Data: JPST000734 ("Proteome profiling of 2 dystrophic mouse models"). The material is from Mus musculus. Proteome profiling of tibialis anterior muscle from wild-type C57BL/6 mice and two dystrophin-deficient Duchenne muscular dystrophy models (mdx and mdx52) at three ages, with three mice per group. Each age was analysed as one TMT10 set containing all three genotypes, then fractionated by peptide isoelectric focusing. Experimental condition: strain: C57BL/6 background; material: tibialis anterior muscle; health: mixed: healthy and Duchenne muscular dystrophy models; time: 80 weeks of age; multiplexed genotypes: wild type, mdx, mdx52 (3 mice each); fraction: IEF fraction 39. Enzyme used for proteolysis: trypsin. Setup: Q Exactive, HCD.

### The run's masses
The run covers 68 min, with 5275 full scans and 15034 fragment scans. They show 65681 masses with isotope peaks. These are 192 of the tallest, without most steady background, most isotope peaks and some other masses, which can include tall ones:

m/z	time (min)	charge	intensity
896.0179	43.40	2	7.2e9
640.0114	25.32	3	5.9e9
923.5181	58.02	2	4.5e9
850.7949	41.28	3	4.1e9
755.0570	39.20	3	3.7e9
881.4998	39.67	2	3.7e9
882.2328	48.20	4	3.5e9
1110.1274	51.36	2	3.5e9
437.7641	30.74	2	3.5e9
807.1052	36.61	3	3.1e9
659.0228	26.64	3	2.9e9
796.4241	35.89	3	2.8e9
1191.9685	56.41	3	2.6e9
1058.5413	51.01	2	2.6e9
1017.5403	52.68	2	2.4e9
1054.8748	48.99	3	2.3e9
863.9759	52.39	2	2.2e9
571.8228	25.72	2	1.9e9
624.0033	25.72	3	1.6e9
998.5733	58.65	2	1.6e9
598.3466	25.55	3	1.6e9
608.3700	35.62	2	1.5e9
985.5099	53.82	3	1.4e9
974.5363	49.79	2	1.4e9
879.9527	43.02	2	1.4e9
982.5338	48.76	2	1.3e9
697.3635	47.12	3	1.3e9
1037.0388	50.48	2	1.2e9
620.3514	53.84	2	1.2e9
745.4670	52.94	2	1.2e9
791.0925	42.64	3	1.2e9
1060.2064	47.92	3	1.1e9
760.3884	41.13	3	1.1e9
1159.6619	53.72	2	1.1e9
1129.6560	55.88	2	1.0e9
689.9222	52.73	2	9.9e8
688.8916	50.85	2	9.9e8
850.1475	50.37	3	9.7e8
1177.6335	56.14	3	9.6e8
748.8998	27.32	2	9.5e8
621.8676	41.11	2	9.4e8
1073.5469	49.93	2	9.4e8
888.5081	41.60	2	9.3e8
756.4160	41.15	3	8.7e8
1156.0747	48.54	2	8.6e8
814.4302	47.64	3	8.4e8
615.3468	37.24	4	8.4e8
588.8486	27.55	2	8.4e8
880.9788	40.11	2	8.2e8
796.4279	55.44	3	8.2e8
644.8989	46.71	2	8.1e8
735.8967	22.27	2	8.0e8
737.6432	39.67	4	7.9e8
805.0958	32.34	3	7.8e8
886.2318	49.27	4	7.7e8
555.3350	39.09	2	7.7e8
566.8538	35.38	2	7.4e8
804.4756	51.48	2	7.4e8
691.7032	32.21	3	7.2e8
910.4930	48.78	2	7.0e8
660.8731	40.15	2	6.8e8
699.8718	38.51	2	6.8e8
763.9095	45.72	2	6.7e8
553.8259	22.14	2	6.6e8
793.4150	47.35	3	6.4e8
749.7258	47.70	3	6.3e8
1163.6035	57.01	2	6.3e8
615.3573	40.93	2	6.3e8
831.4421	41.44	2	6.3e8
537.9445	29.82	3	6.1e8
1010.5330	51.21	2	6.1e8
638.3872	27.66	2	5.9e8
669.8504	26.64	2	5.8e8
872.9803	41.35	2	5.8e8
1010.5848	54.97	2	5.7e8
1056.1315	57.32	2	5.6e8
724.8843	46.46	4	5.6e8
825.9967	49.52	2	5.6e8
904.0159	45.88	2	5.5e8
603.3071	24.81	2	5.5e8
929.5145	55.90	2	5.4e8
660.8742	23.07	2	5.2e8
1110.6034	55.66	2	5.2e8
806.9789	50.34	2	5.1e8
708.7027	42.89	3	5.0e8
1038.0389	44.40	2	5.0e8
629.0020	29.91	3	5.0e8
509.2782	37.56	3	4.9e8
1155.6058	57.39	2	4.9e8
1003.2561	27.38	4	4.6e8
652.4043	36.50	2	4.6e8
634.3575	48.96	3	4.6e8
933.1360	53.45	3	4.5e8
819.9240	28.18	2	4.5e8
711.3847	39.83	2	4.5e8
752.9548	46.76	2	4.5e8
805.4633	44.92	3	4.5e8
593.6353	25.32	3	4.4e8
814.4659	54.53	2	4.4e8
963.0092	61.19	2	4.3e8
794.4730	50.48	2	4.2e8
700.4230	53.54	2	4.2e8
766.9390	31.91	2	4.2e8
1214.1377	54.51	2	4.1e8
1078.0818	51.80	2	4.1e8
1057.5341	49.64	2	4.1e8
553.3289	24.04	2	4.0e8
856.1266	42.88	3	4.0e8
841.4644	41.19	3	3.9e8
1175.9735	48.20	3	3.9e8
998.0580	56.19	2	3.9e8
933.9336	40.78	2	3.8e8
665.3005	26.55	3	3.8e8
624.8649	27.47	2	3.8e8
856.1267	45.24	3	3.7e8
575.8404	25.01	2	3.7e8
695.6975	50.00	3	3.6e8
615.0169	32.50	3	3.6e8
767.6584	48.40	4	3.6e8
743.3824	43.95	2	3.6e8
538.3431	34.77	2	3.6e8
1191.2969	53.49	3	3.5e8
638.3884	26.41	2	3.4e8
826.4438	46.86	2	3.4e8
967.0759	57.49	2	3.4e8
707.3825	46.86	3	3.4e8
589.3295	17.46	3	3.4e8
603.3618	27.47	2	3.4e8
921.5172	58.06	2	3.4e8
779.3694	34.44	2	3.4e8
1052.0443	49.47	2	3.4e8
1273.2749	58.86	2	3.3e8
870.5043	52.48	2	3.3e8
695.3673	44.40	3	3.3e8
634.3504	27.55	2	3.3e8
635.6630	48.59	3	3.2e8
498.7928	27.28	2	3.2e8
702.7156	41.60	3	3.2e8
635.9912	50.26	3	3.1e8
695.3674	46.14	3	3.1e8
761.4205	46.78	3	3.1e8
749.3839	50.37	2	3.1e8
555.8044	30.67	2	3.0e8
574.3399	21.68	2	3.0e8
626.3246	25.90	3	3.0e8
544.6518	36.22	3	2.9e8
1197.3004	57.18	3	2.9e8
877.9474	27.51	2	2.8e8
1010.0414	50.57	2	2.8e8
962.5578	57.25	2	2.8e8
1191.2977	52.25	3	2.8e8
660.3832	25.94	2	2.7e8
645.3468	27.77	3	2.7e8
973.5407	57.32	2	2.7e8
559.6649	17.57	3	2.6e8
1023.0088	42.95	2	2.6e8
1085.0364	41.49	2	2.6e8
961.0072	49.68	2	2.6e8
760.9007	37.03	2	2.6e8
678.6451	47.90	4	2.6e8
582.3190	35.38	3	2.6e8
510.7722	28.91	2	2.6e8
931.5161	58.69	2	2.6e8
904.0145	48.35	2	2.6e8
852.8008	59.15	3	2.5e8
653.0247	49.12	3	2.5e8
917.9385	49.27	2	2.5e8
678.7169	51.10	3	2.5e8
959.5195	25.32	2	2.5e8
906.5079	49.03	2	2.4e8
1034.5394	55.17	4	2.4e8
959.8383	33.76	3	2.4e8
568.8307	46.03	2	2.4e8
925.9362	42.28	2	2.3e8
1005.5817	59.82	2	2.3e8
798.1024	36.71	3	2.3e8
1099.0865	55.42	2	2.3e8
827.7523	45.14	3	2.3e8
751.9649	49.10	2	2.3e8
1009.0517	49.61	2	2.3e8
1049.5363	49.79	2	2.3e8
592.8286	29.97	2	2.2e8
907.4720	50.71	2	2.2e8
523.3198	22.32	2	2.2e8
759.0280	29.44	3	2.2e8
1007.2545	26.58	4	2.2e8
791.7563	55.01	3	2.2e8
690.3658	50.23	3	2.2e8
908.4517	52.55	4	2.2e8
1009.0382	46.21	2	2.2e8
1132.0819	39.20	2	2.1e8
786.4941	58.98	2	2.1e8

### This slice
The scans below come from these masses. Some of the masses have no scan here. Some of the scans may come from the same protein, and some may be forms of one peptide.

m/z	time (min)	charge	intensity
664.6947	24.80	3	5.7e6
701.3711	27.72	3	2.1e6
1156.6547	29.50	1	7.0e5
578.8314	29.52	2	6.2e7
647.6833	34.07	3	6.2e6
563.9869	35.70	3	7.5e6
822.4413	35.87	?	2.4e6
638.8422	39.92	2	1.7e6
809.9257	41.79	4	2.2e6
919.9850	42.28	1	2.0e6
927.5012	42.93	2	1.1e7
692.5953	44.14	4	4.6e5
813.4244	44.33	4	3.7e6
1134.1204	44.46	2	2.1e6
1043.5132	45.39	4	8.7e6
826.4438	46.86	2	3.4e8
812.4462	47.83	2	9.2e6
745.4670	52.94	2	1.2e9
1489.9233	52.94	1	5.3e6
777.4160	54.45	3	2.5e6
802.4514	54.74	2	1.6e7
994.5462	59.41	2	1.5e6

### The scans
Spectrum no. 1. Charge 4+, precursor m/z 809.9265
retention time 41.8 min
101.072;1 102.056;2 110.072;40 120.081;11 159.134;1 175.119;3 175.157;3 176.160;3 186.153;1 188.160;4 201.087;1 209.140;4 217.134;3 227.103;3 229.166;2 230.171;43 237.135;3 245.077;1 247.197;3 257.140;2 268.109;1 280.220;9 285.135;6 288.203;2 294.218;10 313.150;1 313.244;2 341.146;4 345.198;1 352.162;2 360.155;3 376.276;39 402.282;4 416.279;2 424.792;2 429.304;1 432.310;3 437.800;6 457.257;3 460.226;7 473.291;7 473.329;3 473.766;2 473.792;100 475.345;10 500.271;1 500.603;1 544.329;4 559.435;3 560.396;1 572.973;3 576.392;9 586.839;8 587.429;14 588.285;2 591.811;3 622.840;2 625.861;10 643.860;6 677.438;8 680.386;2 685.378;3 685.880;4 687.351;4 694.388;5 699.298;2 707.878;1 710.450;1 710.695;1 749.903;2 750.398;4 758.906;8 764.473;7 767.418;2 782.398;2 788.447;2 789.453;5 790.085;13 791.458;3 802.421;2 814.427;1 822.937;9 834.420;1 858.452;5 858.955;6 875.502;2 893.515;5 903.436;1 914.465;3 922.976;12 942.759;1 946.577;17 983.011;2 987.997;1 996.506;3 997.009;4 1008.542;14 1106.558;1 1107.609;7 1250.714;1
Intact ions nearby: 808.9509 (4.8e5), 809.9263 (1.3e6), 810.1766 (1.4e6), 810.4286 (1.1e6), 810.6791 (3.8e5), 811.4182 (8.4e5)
What it could be:
#1 [TMT6plex]-K[TMT6plex]PFDPENTEEAEFHVDESTTVK[TMT6plex], probability 90%
From: Alpha-1-antitrypsin 1-1 (Serpina1a, P07758) (or a close relative)
Peak identities:
| m/z | ion |
|---|---|
| 473.792 | b4^2+ |
| 230.171 | cleaved tag |
| 110.072 | imm(H) |
| 376.276 | y1 |
| 946.577 | b4 |
| 1008.542 | y7 |
| 587.429 | b1 |
| 120.081 | imm(F) |
| 475.345 | y2 |
| 294.218 | b1^2+ |
| 576.392 | y3 |
| 758.906 | b9^2+ |
| 586.839 | b6^2+ |
| 677.438 | y4 |
| 764.473 | y5 |
| 1107.609 | y8 |
| 858.955 | b11^2+ |
| 643.860 | b7^2+ |
| 285.135 | internal FH |
| 893.515 | y6 |
| 694.388 | b8^2+ |
| 997.009 | b13^2+ |
| 750.398 | b9-NH3^2+ |
| 685.880 | b8-H2O^2+ isotope |
| 209.140 | internal HV-CO |
| 341.146 | internal PEN |
| 237.135 | internal HV |
| 227.103 | internal PE |
| 914.465 | b12-H2O^2+ |
| 360.155 | internal PFD |
| 559.435 | a1 |
| 685.378 | b8-H2O^2+ |
| 416.279 | b3^2+ |
| 875.502 | y6-H2O |
| 622.840 | y9^2+ |
| 749.903 | b9-H2O^2+ |
| 352.162 | internal HVD |
| 257.140 | internal FH-CO |
| 102.056 | imm(E) |
| 201.087 | internal EA |
| 245.077 | internal DE |
| 1106.558 | b15-NH3^2+ |
| 710.695 | b14^3+ |
| 814.427 | b10-H2O^2+ |
| 987.997 | b13-H2O^2+ |

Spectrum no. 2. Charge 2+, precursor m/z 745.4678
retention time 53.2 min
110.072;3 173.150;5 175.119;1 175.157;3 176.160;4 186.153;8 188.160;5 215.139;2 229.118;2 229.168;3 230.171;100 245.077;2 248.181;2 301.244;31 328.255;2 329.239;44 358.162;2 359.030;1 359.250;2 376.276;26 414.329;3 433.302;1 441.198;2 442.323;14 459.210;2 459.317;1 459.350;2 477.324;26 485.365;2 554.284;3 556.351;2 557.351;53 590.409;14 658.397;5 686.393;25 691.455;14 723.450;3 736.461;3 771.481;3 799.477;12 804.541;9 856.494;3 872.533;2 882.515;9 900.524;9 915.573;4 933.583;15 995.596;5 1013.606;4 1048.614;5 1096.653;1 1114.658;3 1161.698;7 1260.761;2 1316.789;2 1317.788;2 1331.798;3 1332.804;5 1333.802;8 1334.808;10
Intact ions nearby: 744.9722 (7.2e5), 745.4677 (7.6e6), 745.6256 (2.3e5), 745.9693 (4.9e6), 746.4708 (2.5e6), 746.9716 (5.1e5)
What it could be:
#1 [TMT6plex]-VLDELTLTK[TMT6plex], probability 99%
From: Keratin, type I cytoskeletal 10 (KRT10, P13645, Homo sapiens) (or a close relative), a common contaminant
Peak identities:
| m/z | ion |
|---|---|
| 230.171 | cleaved tag |
| 557.351 | b3 |
| 329.239 | b1 |
| 301.244 | a1 |
| 376.276 | y1 |
| 477.324 | y2 |
| 686.393 | b4 |
| 933.583 | y6 |
| 442.323 | b2 |
| 590.409 | y3 |
| 691.455 | y4 |
| 799.477 | b5 |
| 882.515 | b6-H2O |
| 900.524 | b6 |
| 804.541 | y5 |
| 1161.698 | y8 |
| 995.596 | b7-H2O |
| 1048.614 | y7 |
| 658.397 | a4 |
| 1013.606 | b7 |
| 915.573 | y6-H2O |
| 771.481 | a5 |
| 1114.658 | b8 |
| 736.461 | prec-H2O^2+ |
| 414.329 | a2 |
| 358.162 | internal LDE |
| 229.118 | internal LD |
| 245.077 | internal DE |
| 872.533 | a6 |
| 359.250 | y1-NH3 |
| 459.210 | internal DELT |
| 215.139 | internal LT |
| 459.317 | y2-H2O |
| 1096.653 | b8-H2O |

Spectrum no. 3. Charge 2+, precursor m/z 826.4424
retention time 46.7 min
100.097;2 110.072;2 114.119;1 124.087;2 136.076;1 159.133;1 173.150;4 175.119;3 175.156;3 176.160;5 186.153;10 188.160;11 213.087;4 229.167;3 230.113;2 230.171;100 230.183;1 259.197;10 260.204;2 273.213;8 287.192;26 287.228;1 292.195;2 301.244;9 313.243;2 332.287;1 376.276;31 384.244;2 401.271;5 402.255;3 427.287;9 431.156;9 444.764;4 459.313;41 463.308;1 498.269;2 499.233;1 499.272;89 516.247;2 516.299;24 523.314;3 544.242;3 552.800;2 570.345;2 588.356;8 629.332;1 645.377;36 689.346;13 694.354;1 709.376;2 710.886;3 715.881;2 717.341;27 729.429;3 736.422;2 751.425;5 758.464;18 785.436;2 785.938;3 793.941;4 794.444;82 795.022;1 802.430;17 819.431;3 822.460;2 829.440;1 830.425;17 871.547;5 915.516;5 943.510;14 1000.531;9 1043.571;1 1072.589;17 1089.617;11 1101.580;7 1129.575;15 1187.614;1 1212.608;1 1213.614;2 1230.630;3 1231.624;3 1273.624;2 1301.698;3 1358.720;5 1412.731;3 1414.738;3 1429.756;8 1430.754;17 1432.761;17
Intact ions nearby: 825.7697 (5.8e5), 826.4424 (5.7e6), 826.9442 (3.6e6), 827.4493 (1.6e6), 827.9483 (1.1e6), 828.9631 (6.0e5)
What it could be:
#1 [TMT6plex]-GPDW[Dioxidation]ILGEM[Oxidation]K[TMT6plex], probability 90%
From: NADH dehydrogenase [ubiquinone] flavoprotein 1, mitochondrial (Ndufv1, Q91YT0)
Peak identities:
| m/z | ion |
|---|---|
| 230.171 | cleaved tag |
| 499.272 | b3 |
| 794.444 | prec-CH4SO^2+ |
| 459.313 | y2-CH4SO |
| 645.377 | y4-CH4SO |
| 376.276 | y1 |
| 717.341 | b4 |
| 287.192 | b1 |
| 758.464 | y5-CH4SO |
| 802.430 | a5 |
| 830.425 | b5 |
| 1129.575 | b8 |
| 943.510 | b6 |
| 689.346 | a4 |
| 1089.617 | y7-CH4SO |
| 259.197 | a1 |
| 1000.531 | b7 |
| 431.156 | internal PDW[Dioxidation] |
| 588.356 | y3-CH4SO |
| 1101.580 | a8 |
| 871.547 | y6-CH4SO |
| 915.516 | a6 |
| 1301.698 | y9-CH4SO |
| 523.314 | y2 |
| 544.242 | internal PDW[Dioxidation]I |
| 709.376 | y4 |
| 384.244 | b2 |
| 822.460 | y5 |
| 1212.608 | b9-CH4SO |

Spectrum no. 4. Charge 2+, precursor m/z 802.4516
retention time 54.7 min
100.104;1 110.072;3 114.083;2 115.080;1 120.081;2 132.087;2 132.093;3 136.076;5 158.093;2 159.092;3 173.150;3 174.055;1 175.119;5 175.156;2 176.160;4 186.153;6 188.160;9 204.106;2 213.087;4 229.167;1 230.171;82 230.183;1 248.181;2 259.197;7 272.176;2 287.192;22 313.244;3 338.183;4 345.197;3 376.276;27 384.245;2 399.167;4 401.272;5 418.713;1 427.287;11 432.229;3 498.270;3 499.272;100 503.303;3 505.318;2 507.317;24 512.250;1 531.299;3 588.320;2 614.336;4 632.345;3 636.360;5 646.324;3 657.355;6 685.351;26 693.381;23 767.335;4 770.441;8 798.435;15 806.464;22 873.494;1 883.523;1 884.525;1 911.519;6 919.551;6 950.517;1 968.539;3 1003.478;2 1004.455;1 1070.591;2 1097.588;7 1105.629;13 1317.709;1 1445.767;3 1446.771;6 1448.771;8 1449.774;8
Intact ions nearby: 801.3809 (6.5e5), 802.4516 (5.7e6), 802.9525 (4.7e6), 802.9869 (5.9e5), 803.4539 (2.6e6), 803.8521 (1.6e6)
Relative to scan 3, this peptide measures about 47.98 Da lighter. Recurring here: that scan's b1, b2, b3 and y1.
What it could be:
#1 [TMT6plex]-GPDWILGEMK[TMT6plex], probability 99%
From: NADH dehydrogenase [ubiquinone] flavoprotein 1, mitochondrial (Ndufv1, Q91YT0)
Peak identities:
| m/z | ion |
|---|---|
| 499.272 | b3 |
| 230.171 | cleaved tag |
| 376.276 | y1 |
| 685.351 | b4 |
| 507.317 | y2 |
| 693.381 | y4 |
| 287.192 | b1 |
| 806.464 | y5 |
| 798.435 | b5 |
| 1105.629 | y7 |
| 770.441 | a5 |
| 259.197 | a1 |
| 1097.588 | b8 |
| 911.519 | b6 |
| 919.551 | y6 |
| 657.355 | a4 |
| 636.360 | y3 |
| 399.167 | internal PDW |
| 213.087 | internal PD |
| 968.539 | b7 |
| 159.092 | imm(W) |
| 384.245 | b2 |
| 512.250 | internal PDWI |
| 884.525 | a6 isotope |
| 883.523 | a6 |
| 1317.709 | y9 |

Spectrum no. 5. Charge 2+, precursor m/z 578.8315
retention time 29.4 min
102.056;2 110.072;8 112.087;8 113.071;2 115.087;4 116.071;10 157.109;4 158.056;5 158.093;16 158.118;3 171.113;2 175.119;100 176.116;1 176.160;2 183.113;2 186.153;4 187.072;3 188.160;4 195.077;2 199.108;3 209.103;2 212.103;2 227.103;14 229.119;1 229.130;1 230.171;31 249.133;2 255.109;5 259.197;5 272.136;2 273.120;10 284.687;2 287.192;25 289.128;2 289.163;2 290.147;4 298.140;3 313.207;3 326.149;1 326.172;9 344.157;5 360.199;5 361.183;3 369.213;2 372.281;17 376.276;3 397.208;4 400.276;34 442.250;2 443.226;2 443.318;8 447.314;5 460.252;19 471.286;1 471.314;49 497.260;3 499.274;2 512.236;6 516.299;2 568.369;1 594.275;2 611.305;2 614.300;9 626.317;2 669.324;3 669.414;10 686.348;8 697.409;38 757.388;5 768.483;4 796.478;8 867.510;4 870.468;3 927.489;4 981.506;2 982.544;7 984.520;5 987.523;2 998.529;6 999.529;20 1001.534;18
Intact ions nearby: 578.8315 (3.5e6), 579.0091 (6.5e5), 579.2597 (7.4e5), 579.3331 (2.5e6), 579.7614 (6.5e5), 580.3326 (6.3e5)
What it could be:
#1 [TMT6plex]-GLAPEVADR, probability 99%
From: Histidine--tRNA ligase, cytoplasmic (Hars1, Q61035) (or a close relative)
Peak identities:
| m/z | ion |
|---|---|
| 175.119 | y1 |
| 471.314 | b3 |
| 697.409 | b5 |
| 400.276 | b2 |
| 230.171 | cleaved tag |
| 287.192 | b1 |
| 460.252 | y4 |
| 372.281 | a2 |
| 158.093 | y1-NH3 |
| 227.103 | internal PE |
| 669.414 | a5 |
| 273.120 | y2-NH3 |
| 326.172 | internal PEV |
| 686.348 | y6 |
| 796.478 | b6 |
| 443.318 | a3 |
| 112.087 | imm(R-NH3) |
| 982.544 | b8 |
| 512.236 | internal PEVAD |
| 259.197 | a1 |
| 757.388 | y7 |
| 344.157 | y3-NH3 |
| 397.208 | internal APEV |
| 768.483 | a6 |
| 290.147 | y2 |
| 157.109 | y1-H2O |
| 867.510 | b7 |
| 669.324 | y6-NH3 |
| 199.108 | internal PE-CO |
| 298.140 | internal APE |
| 187.072 | internal AD |
| 870.468 | y8 |
| 361.183 | y3 |
| 443.226 | y4-NH3 |
| 272.136 | y2-H2O |
| 102.056 | imm(E) |
| 171.113 | internal VA |
| 229.119 | internal EV |
| 568.369 | b4 |

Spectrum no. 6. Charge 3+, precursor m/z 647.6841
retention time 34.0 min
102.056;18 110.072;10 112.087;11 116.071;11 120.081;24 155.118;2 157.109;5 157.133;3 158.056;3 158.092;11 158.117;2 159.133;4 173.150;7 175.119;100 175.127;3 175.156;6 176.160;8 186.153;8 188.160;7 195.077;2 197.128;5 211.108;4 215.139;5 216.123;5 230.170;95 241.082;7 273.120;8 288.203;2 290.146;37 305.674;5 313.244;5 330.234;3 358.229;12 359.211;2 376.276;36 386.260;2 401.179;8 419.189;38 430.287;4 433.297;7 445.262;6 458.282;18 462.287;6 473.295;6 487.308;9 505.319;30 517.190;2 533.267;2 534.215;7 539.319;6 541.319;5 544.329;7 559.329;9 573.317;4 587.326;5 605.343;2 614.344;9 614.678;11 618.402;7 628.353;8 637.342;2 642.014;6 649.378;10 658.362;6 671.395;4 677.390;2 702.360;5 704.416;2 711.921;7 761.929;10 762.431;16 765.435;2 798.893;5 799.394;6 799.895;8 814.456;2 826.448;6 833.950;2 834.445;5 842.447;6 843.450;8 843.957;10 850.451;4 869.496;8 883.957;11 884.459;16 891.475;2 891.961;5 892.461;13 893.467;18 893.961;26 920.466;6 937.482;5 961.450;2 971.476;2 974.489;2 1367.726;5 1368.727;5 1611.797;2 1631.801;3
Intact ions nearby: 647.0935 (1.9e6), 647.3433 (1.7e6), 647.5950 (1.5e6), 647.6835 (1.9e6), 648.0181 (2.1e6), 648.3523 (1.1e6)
What it could be:
#1 [TMT6plex]-K[Succinyl]TSFGSLK[TMT6plex]DEDR, probability 90%
From: NADH dehydrogenase [ubiquinone] flavoprotein 1, mitochondrial (Ndufv1, Q91YT0)
Peak identities:
| m/z | ion |
|---|---|
| 175.119 | y1 |
| 230.170 | cleaved tag |
| 419.189 | y3 |
| 290.146 | y2 |
| 120.081 | imm(F) |
| 102.056 | imm(E) |
| 458.282 | b1 |
| 762.431 | b9^2+ isotope |
| 884.459 | b11^2+ isotope |
| 158.092 | y1-NH3 |
| 112.087 | imm(R-NH3) |
| 883.957 | b11^2+ |
| 761.929 | b9^2+ |
| 559.329 | b2 |
| 628.353 | b3-H2O |
| 401.179 | y3-H2O |
| 273.120 | y2-NH3 |
| 534.215 | y4 |
| 826.448 | b10^2+ |
| 937.482 | b6 |
| 541.319 | b2-H2O |
| 157.109 | y1-H2O |
| 850.451 | b5 |
| 430.287 | a1 |
| 704.416 | b8^2+ |
| 891.475 | y5 |
| 517.190 | y4-NH3 |

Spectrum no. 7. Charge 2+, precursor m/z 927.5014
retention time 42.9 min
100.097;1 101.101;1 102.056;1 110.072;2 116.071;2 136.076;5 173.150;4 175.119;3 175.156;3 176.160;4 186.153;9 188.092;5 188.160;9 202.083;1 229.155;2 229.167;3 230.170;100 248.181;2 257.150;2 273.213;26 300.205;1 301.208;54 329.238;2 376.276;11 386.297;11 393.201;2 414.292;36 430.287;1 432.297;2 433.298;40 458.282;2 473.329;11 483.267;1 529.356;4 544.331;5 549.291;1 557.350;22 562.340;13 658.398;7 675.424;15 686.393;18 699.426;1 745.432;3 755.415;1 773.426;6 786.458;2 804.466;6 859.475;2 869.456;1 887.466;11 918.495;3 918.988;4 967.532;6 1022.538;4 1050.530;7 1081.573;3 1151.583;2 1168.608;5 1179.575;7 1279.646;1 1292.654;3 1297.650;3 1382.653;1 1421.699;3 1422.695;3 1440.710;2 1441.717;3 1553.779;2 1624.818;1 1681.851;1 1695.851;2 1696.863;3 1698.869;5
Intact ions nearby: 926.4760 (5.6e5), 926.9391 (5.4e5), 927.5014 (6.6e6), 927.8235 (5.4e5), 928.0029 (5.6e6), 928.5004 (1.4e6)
What it could be:
#1 [TMT6plex]-ALE[Methyl]ESNYELEGK[TMT6plex], probability 90%
From: Keratin, type I cytoskeletal 10 (KRT10, P13645, Homo sapiens) (or a close relative), a common contaminant
Peak identities:
| m/z | ion |
|---|---|
| 230.170 | cleaved tag |
| 301.208 | b1 |
| 433.298 | y2 |
| 414.292 | b2 |
| 273.213 | a1 |
| 557.350 | b3 |
| 686.393 | b4 |
| 675.424 | y4 |
| 562.340 | y3 |
| 376.276 | y1 |
| 887.466 | b6 |
| 386.297 | a2 |
| 658.398 | y4-NH3 |
| 1179.575 | b8 |
| 1050.530 | b7 |
| 773.426 | b5 |
| 967.532 | y6 |
| 804.466 | y5 |
| 1168.608 | y8 |
| 544.331 | y3-H2O |
| 136.076 | imm(Y) |
| 918.988 | prec-NH3^2+ |
| 529.356 | a3 |
| 1022.538 | a7 |
| 1422.695 | y10-H2O |
| 1081.573 | y7 |
| 1421.699 | b10 |
| 1441.717 | y10 isotope |
| 1292.654 | b9 |
| 918.495 | prec-H2O^2+ |
| 745.432 | a5 |
| 1297.650 | y9 |
| 786.458 | y5-H2O |
| 1440.710 | y10 |
| 859.475 | a6 |
| 1553.779 | y11 |
| 1151.583 | y8-NH3 |
| 229.155 | internal LE[Methyl]-CO |
| 257.150 | internal LE[Methyl] |
| 869.456 | b6-H2O |
| 1279.646 | y9-H2O |
| 202.083 | internal SN |
| 755.415 | b5-H2O |
| 102.056 | imm(E) |

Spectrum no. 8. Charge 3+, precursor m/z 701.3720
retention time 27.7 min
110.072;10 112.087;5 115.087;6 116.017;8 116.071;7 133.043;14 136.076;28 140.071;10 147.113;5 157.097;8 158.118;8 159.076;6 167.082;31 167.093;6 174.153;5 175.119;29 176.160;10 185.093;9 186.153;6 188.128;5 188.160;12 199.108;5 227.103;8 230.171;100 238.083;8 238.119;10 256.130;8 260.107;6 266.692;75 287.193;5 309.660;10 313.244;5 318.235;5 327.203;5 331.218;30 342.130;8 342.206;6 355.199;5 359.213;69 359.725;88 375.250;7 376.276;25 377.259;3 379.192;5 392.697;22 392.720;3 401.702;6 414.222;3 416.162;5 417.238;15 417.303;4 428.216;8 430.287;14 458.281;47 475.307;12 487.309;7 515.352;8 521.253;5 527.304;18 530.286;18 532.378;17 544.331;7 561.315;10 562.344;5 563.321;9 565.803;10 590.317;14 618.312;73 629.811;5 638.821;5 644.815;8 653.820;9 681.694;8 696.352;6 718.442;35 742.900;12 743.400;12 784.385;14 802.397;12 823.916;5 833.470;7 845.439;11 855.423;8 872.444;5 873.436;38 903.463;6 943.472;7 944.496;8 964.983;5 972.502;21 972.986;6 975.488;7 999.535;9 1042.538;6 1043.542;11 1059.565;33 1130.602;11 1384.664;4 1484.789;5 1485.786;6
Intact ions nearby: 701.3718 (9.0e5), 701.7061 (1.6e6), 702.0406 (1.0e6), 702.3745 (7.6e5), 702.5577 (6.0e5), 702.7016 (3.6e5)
What it could be:
#1 [TMT6plex]-EVC[Carbamidomethyl]PSAVAPEDGEK[TMT6plex]R, probability 99%
From: Autophagy protein 5 (Atg5, Q99J83)
Peak identities:
| m/z | ion |
|---|---|
| 230.171 | cleaved tag |
| 359.725 | y4^2+ |
| 266.692 | y2^2+ |
| 618.312 | b3 |
| 359.213 | b1 |
| 458.281 | b2 |
| 873.436 | b6 |
| 718.442 | y4 |
| 1059.565 | y7 |
| 167.082 | internal PS-H2O |
| 175.119 | y1 |
| 972.502 | b7 |
| 530.286 | y7^2+ |
| 532.378 | y2 |
| 417.238 | y5^2+ |
| 590.317 | a3 |
| 784.385 | b5-H2O |
| 430.287 | a2 |
| 133.043 | imm(C(cam)) |
| 743.400 | y12^2+ isotope |
| 742.900 | y12^2+ |
| 802.397 | b5 |
| 845.439 | a6 |
| 1130.602 | y8 |
| 1043.542 | b8 |
| 238.119 | internal PSA-H2O |
| 565.803 | y8^2+ |
| 185.093 | internal PS |
| 227.103 | internal PE |
| 157.097 | internal PS-CO |
| 855.423 | b6-H2O |
| 256.130 | internal PSA |
| 944.496 | y6-H2O |
| 515.352 | y2-NH3 |
| 342.130 | internal PED |
| 544.331 | internal GEK[TMT6plex] |
| 487.309 | internal EK[TMT6plex] |
| 833.470 | y5 |
| 1485.786 | y12 isotope |
| 159.076 | internal SA |
| 260.107 | internal VC[Carbamidomethyl] |
| 1042.538 | y7-NH3 |
| 1484.789 | y12 |
| 199.108 | internal PE-CO |
| 355.199 | internal PSAV |
| 112.087 | imm(R-NH3) |
| 416.162 | internal C[Carbamidomethyl]PSA |
| 872.444 | y14^2+ |
| 1384.664 | b11 |

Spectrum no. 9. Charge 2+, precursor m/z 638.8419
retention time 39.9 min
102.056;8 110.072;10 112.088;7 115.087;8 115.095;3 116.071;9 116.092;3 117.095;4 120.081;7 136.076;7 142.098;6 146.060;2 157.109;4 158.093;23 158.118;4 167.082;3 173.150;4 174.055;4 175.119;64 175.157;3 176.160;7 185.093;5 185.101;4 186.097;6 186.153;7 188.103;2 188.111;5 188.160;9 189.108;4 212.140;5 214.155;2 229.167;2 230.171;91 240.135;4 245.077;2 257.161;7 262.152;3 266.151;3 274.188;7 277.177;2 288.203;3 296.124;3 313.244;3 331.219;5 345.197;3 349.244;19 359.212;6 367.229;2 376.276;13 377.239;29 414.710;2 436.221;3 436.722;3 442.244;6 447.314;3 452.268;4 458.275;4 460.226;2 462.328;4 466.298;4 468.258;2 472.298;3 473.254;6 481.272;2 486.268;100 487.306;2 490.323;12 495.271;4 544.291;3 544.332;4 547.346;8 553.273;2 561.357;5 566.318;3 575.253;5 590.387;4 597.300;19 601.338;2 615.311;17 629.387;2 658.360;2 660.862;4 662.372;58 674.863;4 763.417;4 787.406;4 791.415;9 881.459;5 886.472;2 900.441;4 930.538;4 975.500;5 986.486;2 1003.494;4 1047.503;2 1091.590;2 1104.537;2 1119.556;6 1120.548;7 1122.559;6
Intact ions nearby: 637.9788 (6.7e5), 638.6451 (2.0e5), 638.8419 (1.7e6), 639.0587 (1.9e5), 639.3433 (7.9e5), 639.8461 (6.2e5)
What it could be:
#1 [TMT6plex]-FLGDEE[Dehydrated]TVR, probability 50%
#2 [TMT6plex]-FLGDEET[Dehydrated]VR, probability 40%
These differ only in where the modification sits.
From: Phosphoglycerate mutase 2 (Pgam2, O70250) (or a close relative)
Peak identities, taking the likeliest candidate:
| m/z | ion |
|---|---|
| 486.268 | y4 |
| 230.171 | cleaved tag |
| 175.119 | y1 |
| 662.372 | b4 |
| 377.239 | b1 |
| 158.093 | y1-NH3 |
| 349.244 | a1 |
| 597.300 | y5-H2O |
| 615.311 | y5 |
| 490.323 | b2 |
| 791.415 | b5 |
| 547.346 | b3 |
| 102.056 | imm(E) |
| 274.188 | y2 |
| 120.081 | imm(F) |
| 257.161 | y2-NH3 |
| 112.088 | imm(R-NH3) |
| 975.500 | a7 |
| 900.441 | y8 |
| 462.328 | a2 |
| 1003.494 | b7 |
| 763.417 | a5 |
| 157.109 | y1-H2O |
| 468.258 | y4-H2O |
| 245.077 | internal DE |

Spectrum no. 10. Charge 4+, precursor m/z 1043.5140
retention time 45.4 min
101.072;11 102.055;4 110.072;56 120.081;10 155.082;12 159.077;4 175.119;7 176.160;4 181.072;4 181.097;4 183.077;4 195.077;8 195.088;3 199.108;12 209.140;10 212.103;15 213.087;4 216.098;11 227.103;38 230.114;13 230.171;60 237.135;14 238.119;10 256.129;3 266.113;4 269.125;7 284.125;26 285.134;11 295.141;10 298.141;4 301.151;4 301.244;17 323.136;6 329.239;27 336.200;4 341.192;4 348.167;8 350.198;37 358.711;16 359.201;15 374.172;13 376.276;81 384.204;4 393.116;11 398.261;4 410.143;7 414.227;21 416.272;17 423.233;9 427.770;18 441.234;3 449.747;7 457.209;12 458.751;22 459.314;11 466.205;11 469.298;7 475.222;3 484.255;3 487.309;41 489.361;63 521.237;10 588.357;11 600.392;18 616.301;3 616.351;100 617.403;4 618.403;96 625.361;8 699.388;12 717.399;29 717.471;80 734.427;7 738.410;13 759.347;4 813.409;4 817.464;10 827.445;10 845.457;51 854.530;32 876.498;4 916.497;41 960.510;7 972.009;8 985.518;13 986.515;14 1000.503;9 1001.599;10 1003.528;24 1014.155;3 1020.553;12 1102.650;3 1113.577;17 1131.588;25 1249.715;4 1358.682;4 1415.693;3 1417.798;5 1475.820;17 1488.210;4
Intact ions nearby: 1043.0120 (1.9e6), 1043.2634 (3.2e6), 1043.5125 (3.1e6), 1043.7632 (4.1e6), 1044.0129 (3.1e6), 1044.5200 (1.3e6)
What it could be:
#1 [TMT6plex]-VSAETQASQPEGP[Oxidation]GTGPMEEGHEAAPEFTFHVEIK[TMT6plex] selected as M+2, probability 60%
#2 [TMT6plex]-VSAETQASQPEGPGTGPM[Oxidation]EEGHEAAPEFTFHVEIK[TMT6plex] selected as M+2, probability 25%
These differ only in where the modification sits.
From: Microtubule-associated protein tau (Mapt, P10637)
Peak identities, taking the likeliest candidate:
| m/z | ion |
|---|---|
| 616.351 | b4 |
| 618.403 | y3 |
| 376.276 | y1 |
| 717.471 | y4 |
| 489.361 | y2 |
| 230.171 | cleaved tag |
| 110.072 | imm(H) |
| 845.457 | b6 |
| 916.497 | b7 |
| 487.309 | b3 |
| 227.103 | internal PE |
| 854.530 | y5 |
| 717.399 | b5 |
| 329.239 | b1 |
| 284.125 | internal PEG |
| 1131.588 | b9 |
| 1003.528 | b8 |
| 600.392 | y3-H2O |
| 427.770 | y5^2+ |
| 301.244 | a1 |
| 1475.820 | y10 |
| 416.272 | b2 |
| 1113.577 | b9-H2O |
| 212.103 | internal TQ-H2O |
| 986.515 | b8-H2O isotope |
| 237.135 | internal HV |
| 230.114 | internal TQ |
| 738.410 | y10^2+ |
| 985.518 | b8-H2O |
| 374.172 | internal PEF |
| 699.388 | b5-H2O |
| 199.108 | internal PE-CO |
| 155.082 | internal GP |
| 101.072 | imm(Q) |
| 216.098 | internal SQ |
| 459.314 | a3 |
| 588.357 | a4 |
| 285.134 | internal FH |
| 1001.599 | y6 |
| 817.464 | a6 |
| 238.119 | internal TGP-H2O |
| 209.140 | internal HV-CO |
| 827.445 | b6-H2O |
| 120.081 | imm(F) |
| 625.361 | y8^2+ |
| 469.298 | b3-H2O |
| 102.055 | imm(E) |
| 759.347 | internal PEFTFH |
| 159.077 | internal SA |
| 301.151 | internal TQA |
| 266.113 | internal PEG-H2O |
| 1249.715 | y8 |
| 398.261 | b2-H2O |
| 384.204 | internal FHV |
| 298.141 | internal APE |
| 195.088 | internal GH |
| 1102.650 | y7 |
| 475.222 | internal PEFT |
| 256.129 | internal TGP |

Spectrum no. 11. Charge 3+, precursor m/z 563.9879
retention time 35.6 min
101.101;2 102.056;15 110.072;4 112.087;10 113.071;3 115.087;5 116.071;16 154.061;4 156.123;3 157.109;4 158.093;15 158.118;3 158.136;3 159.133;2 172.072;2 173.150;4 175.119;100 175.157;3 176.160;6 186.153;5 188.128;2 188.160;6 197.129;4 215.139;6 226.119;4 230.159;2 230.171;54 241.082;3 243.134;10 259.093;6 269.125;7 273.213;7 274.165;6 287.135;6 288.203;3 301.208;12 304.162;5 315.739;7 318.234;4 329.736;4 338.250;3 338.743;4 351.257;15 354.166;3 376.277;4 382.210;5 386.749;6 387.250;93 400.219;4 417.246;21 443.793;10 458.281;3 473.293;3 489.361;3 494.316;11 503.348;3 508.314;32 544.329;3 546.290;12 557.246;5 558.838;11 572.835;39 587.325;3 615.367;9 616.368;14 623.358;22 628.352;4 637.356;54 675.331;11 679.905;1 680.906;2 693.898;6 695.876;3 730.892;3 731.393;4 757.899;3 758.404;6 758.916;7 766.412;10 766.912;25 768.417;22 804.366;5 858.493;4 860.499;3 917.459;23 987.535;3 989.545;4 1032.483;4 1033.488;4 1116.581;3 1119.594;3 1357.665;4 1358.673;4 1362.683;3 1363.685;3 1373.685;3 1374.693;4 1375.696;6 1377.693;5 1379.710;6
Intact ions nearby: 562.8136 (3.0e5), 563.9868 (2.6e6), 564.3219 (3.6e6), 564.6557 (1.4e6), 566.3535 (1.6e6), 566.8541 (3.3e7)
What it could be:
#1 [TMT6plex]-AK[TMT6plex]DLEEELER, probability 99%
From: Melanoma inhibitory activity protein 2 (Mia2, Q91ZV0)
Peak identities:
| m/z | ion |
|---|---|
| 175.119 | y1 |
| 387.250 | b3^2+ |
| 230.171 | cleaved tag |
| 637.356 | b7^2+ |
| 572.835 | b6^2+ |
| 508.314 | b5^2+ |
| 917.459 | y7 |
| 417.246 | y3 |
| 158.093 | y1-NH3 |
| 102.056 | imm(E) |
| 546.290 | y4 |
| 301.208 | b1 |
| 675.331 | y5 |
| 112.087 | imm(R-NH3) |
| 443.793 | b4^2+ |
| 243.134 | internal LE |
| 273.213 | a1 |
| 259.093 | internal EE |
| 215.139 | internal LE-CO |
| 693.898 | b8^2+ |
| 287.135 | y2-NH3 |
| 304.162 | y2 |
| 157.109 | y1-H2O |
| 329.736 | b2^2+ |
| 1033.488 | y8 isotope |
| 628.352 | b7-H2O^2+ |
| 400.219 | y3-NH3 |
| 1032.483 | y8 |
| 473.293 | internal K[TMT6plex]D |
| 241.082 | internal EE-H2O |

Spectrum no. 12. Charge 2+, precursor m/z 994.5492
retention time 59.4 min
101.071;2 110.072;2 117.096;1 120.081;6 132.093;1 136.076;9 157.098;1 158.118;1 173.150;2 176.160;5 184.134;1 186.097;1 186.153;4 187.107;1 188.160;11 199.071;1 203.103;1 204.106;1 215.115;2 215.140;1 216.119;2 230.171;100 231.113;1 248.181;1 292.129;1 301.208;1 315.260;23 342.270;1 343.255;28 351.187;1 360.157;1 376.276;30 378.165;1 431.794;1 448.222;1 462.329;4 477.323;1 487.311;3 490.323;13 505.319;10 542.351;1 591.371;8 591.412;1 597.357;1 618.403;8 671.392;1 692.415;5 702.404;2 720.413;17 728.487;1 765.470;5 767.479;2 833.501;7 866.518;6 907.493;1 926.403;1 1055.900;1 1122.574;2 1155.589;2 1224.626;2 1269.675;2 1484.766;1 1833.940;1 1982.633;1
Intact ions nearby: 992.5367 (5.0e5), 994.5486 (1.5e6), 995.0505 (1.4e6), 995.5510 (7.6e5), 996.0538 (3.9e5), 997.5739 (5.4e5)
What it could be:
#1 [TMT6plex]-IFTELC[Carbamidomethyl]ETFLEK[TMT6plex], probability 99%
From: Transportin-3 (Tnpo3, Q6P2B1)
Peak identities:
| m/z | ion |
|---|---|
| 230.171 | cleaved tag |
| 376.276 | y1 |
| 343.255 | b1 |
| 315.260 | a1 |
| 720.413 | b4 |
| 490.323 | b2 |
| 505.319 | y2 |
| 618.403 | y3 |
| 591.371 | b3 |
| 833.501 | b5 |
| 866.518 | y5 |
| 120.081 | imm(F) |
| 692.415 | a4 |
| 765.470 | y4 |
| 462.329 | a2 |
| 487.311 | y2-H2O |
| 702.404 | b4-H2O |
| 1122.574 | b7 |
| 1155.589 | y7 |
| 378.165 | internal FTE |
| 360.157 | internal FTE-H2O |

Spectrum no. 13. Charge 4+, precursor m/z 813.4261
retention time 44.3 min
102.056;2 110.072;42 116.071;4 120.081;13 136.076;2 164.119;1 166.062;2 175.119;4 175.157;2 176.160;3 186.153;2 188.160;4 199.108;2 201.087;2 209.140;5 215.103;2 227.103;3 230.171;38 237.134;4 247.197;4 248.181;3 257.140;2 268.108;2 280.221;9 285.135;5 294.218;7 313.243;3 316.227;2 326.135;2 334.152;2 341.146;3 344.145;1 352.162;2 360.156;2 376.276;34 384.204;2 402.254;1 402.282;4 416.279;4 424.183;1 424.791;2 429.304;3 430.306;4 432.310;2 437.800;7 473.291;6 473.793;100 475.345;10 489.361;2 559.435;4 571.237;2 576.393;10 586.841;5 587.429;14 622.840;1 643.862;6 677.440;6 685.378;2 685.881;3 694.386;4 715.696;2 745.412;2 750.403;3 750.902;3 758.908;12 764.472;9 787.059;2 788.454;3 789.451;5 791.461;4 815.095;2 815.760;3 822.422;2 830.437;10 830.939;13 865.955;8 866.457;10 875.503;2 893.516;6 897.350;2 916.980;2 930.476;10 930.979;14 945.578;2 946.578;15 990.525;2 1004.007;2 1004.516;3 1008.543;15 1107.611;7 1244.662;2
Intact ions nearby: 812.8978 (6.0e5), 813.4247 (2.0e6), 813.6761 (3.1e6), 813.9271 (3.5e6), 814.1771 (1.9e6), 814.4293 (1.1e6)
Against scan 1, the neutral mass is about 14.00 Da heavier. Recurring here: that scan's y2, y3, y4, y5, y6, y7, y8 and y9^2+. Moved by the same mass, divided by the ion's charge: that scan's b11^2+ to 865.955, b13^2+ to 1004.007.
What it could be:
#1 [TMT6plex]-K[TMT6plex]PFDPENTEE[Methyl]AEFHVDESTTVK[TMT6plex], probability 85%
#2 something unlisted, probability 15%
From: Alpha-1-antitrypsin 1-1 (Serpina1a, P07758) (or a close relative)
Peak identities:
| m/z | ion |
|---|---|
| 473.793 | b4^2+ |
| 110.072 | imm(H) |
| 230.171 | cleaved tag |
| 376.276 | y1 |
| 946.578 | b4 |
| 1008.543 | y7 |
| 930.979 | b12^2+ isotope |
| 587.429 | b1 |
| 120.081 | imm(F) |
| 830.939 | b10^2+ isotope |
| 758.908 | b9^2+ |
| 475.345 | y2 |
| 866.457 | b11^2+ isotope |
| 930.476 | b12^2+ |
| 576.393 | y3 |
| 830.437 | b10^2+ |
| 764.472 | y5 |
| 865.955 | b11^2+ |
| 294.218 | b1^2+ |
| 1107.611 | y8 |
| 893.516 | y6 |
| 677.440 | y4 |
| 643.862 | b7^2+ |
| 285.135 | internal FH |
| 586.841 | b6^2+ |
| 209.140 | internal HV-CO |
| 694.386 | b8^2+ |
| 237.134 | internal HV |
| 416.279 | b3^2+ |
| 559.435 | a1 |
| 1004.516 | b13^2+ isotope |
| 227.103 | internal PE |
| 685.881 | b8-H2O^2+ isotope |
| 341.146 | internal PEN |
| 102.056 | imm(E) |
| 990.525 | y7-H2O |
| 685.378 | b8-H2O^2+ |
| 257.140 | internal FH-CO |
| 571.237 | internal PENTE |
| 875.503 | y6-H2O |
| 360.156 | internal PFD |
| 352.162 | internal HVD |
| 1004.007 | b13^2+ |
| 326.135 | internal EE[Methyl]A-H2O |
| 199.108 | internal PE-CO |
| 1244.662 | y9 |
| 384.204 | internal FHV |
| 215.103 | internal E[Methyl]A |
| 201.087 | internal AE |
| 344.145 | internal EE[Methyl]A |
| 622.840 | y9^2+ |

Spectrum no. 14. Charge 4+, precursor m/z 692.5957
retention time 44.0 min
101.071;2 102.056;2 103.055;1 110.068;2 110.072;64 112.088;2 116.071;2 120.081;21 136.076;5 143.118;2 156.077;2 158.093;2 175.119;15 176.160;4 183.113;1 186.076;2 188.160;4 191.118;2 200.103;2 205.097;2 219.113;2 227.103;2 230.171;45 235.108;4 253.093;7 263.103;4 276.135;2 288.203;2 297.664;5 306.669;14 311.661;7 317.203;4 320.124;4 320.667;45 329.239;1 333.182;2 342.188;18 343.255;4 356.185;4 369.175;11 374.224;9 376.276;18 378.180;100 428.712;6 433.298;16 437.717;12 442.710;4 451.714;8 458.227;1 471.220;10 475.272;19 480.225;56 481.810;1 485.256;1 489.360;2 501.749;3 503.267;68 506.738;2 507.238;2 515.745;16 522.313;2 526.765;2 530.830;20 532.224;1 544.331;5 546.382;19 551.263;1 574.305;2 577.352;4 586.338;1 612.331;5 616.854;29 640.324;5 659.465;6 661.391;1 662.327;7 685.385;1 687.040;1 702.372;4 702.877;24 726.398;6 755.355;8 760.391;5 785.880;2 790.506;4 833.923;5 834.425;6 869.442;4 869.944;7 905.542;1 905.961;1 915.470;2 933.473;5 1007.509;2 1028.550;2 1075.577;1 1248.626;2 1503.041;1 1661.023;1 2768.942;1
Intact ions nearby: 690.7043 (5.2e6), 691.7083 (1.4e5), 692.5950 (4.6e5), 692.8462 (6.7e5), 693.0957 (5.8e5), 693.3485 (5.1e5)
What it could be:
#1 [TMT6plex]-SGEHDFGAAFDGDGDRNMILGK[TMT6plex], probability 99%
From: Phosphoglucomutase-1 (Pgm1, Q9D0F9)
Peak identities:
| m/z | ion |
|---|---|
| 378.180 | b5^2+ |
| 503.267 | b3 |
| 110.072 | imm(H) |
| 480.225 | b7^2+ |
| 320.667 | b4^2+ |
| 230.171 | cleaved tag |
| 616.854 | y9^2+ |
| 702.877 | y11^2+ |
| 120.081 | imm(F) |
| 530.830 | y7^2+ |
| 546.382 | y3 |
| 475.272 | a3 |
| 376.276 | y1 |
| 433.298 | y2 |
| 515.745 | b8^2+ |
| 369.175 | b5-H2O^2+ |
| 471.220 | b7-H2O^2+ |
| 374.224 | b2 |
| 755.355 | b5 |
| 451.714 | b6^2+ |
| 869.944 | y14^2+ isotope |
| 253.093 | internal HD |
| 311.661 | b4-H2O^2+ |
| 659.465 | y4 |
| 834.425 | y13^2+ isotope |
| 640.324 | b4 |
| 760.391 | y12^2+ |
| 612.331 | a4 |
| 933.473 | y16^2+ |
| 833.923 | y13^2+ |
| 320.124 | internal DFG |
| 790.506 | y5 |
| 263.103 | internal DF |
| 869.442 | y14^2+ |
| 317.203 | b1 |
| 442.710 | b6-H2O^2+ |
| 235.108 | internal DF-CO |
| 191.118 | internal AF-CO |
| 102.056 | imm(E) |
| 522.313 | y7-NH3^2+ |
| 276.135 | internal FGA |
| 507.238 | b8-H2O^2+ isotope |
| 205.097 | internal FG |
| 112.088 | imm(R-NH3) |
| 506.738 | b8-H2O^2+ |
| 219.113 | internal AF |
| 200.103 | internal GAA |
| 485.256 | b3-H2O |
| 551.263 | b9^2+ |

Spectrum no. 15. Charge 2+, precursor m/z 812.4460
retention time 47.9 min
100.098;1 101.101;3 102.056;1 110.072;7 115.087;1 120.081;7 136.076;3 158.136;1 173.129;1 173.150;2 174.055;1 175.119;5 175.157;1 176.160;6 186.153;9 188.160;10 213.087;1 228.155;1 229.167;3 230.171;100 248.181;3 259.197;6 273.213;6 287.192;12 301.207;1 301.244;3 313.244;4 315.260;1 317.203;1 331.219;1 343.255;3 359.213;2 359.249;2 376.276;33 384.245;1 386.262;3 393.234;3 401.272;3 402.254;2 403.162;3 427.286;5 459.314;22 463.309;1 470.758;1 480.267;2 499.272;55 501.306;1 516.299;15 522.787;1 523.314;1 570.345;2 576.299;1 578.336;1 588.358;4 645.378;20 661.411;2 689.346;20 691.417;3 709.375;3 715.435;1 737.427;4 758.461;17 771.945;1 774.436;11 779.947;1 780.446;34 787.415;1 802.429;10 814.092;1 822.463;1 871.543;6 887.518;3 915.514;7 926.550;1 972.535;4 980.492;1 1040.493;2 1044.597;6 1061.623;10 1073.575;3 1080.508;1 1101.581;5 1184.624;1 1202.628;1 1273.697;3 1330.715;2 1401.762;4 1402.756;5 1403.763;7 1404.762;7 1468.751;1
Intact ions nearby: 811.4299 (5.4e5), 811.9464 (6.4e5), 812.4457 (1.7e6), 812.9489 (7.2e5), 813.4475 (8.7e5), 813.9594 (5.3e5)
Relative to scan 4, the neutral mass is about 19.99 Da heavier. Shared peaks include scan 4's b1, b2, b3 and y1.
What it could be:
#1 [TMT6plex]-GPDW[Trp->Kynurenin]ILGEM[Oxidation]K[TMT6plex], probability 90%
From: NADH dehydrogenase [ubiquinone] flavoprotein 1, mitochondrial (Ndufv1, Q91YT0)
Peak identities:
| m/z | ion |
|---|---|
| 230.171 | cleaved tag |
| 499.272 | b3 |
| 780.446 | prec-CH4SO^2+ |
| 376.276 | y1 |
| 459.314 | y2-CH4SO |
| 689.346 | b4 |
| 645.378 | y4-CH4SO |
| 758.461 | y5-CH4SO |
| 287.192 | b1 |
| 774.436 | a5 |
| 1061.623 | y7-CH4SO |
| 802.429 | b5 |
| 915.514 | b6 |
| 259.197 | a1 |
| 871.543 | y6-CH4SO |
| 1101.581 | b8 |
| 588.358 | y3-CH4SO |
| 972.535 | b7 |
| 403.162 | internal PDW[Trp->Kynurenin] |
| 887.518 | a6 |
| 1273.697 | y9-CH4SO |
| 709.375 | y4 |
| 359.249 | y1-NH3 |
| 1184.624 | b9-CH4SO |
| 384.245 | b2 |
| 523.314 | y2 |
| 102.056 | imm(E) |
| 822.463 | y5 |

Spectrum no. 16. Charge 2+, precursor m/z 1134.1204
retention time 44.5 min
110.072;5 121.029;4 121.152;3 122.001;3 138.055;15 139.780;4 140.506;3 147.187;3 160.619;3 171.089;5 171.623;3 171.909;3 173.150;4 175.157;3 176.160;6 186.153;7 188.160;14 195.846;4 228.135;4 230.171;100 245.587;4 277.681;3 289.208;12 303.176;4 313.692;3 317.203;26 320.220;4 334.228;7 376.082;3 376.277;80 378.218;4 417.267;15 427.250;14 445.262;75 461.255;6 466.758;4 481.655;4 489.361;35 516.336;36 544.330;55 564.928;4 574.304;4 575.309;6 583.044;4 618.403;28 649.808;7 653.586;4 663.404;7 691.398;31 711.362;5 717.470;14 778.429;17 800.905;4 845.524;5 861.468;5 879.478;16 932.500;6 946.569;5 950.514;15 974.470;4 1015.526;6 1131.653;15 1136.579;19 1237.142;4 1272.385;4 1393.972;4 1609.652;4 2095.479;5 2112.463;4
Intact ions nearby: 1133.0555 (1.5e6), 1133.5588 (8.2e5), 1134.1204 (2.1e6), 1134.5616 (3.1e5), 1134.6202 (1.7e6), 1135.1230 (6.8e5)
What it could be:
#1 [TMT6plex]-SQVFSTAADGQTQVEIK[TMT6plex], probability 99%
From: Stress-70 protein, mitochondrial (Hspa9, P38647)
Peak identities:
| m/z | ion |
|---|---|
| 230.171 | cleaved tag |
| 376.277 | y1 |
| 445.262 | b2 |
| 544.330 | b3 |
| 516.336 | a3 |
| 489.361 | y2 |
| 691.398 | b4 |
| 618.403 | y3 |
| 317.203 | b1 |
| 1136.579 | b9 |
| 778.429 | b5 |
| 879.478 | b6 |
| 950.514 | b7 |
| 1131.653 | y8 |
| 417.267 | a2 |
| 427.250 | b2-H2O |
| 717.470 | y4 |
| 289.208 | a1 |
| 663.404 | a4 |
| 932.500 | b7-H2O |
| 861.468 | b6-H2O |
| 946.569 | y6 |
| 845.524 | y5 |
| 228.135 | internal QV |

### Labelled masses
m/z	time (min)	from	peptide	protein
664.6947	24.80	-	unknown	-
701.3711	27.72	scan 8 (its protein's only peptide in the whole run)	[TMT6plex]-EVC[Carbamidomethyl]PSAVAPEDGEK[TMT6plex]R	Atg5 (rests on one peptide)
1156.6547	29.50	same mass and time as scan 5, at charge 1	[TMT6plex]-GLAPEVADR	Hars1 (or a close relative)
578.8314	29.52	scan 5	[TMT6plex]-GLAPEVADR	Hars1 (or a close relative)
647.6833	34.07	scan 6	[TMT6plex]-K[Succinyl]TSFGSLK[TMT6plex]DEDR	Ndufv1
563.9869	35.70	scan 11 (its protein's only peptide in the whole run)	[TMT6plex]-AK[TMT6plex]DLEEELER	Mia2 (rests on one peptide)
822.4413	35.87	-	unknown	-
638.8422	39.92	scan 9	[TMT6plex]-FLGDEE[Dehydrated]TVR (site uncertain)	Pgam2 (or a close relative)
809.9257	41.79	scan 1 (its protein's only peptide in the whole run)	[TMT6plex]-K[TMT6plex]PFDPENTEEAEFHVDESTTVK[TMT6plex]	Serpina1a (or a close relative) (rests on one peptide)
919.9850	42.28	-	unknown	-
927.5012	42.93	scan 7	[TMT6plex]-ALE[Methyl]ESNYELEGK[TMT6plex]	KRT10 of Homo sapiens (or a close relative), a contaminant
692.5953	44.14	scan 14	[TMT6plex]-SGEHDFGAAFDGDGDRNMILGK[TMT6plex]	Pgm1
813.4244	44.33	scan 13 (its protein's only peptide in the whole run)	[TMT6plex]-K[TMT6plex]PFDPENTEE[Methyl]AEFHVDESTTVK[TMT6plex]	Serpina1a (or a close relative) (rests on one peptide)
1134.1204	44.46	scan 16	[TMT6plex]-SQVFSTAADGQTQVEIK[TMT6plex]	Hspa9
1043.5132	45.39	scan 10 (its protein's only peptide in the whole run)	[TMT6plex]-VSAETQASQPEGP[Oxidation]GTGPMEEGHEAAPEFTFHVEIK[TMT6plex] selected as M+2 (site uncertain)	Mapt (rests on one peptide)
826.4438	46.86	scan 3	[TMT6plex]-GPDW[Dioxidation]ILGEM[Oxidation]K[TMT6plex]	Ndufv1
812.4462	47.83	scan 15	[TMT6plex]-GPDW[Trp->Kynurenin]ILGEM[Oxidation]K[TMT6plex]	Ndufv1
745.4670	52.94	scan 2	[TMT6plex]-VLDELTLTK[TMT6plex]	KRT10 of Homo sapiens (or a close relative), a contaminant
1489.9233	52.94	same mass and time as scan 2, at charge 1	[TMT6plex]-VLDELTLTK[TMT6plex]	KRT10 of Homo sapiens (or a close relative), a contaminant
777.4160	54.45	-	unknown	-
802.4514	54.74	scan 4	[TMT6plex]-GPDWILGEMK[TMT6plex]	Ndufv1
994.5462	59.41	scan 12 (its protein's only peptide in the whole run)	[TMT6plex]-IFTELC[Carbamidomethyl]ETFLEK[TMT6plex]	Tnpo3 (rests on one peptide)

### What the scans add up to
- Scans 2 and 7: 2 peptides of Keratin, type I cytoskeletal 10 (KRT10, P13645, Homo sapiens), a common contaminant. These scans cover residues 166-177 and 258-266 of its 584 residues.
- Scans 3, 4, 6 and 15: 2 peptides of NADH dehydrogenase [ubiquinone] flavoprotein 1, mitochondrial (Ndufv1, Q91YT0). These scans cover residues 29-40 and 72-81 of its 464 residues.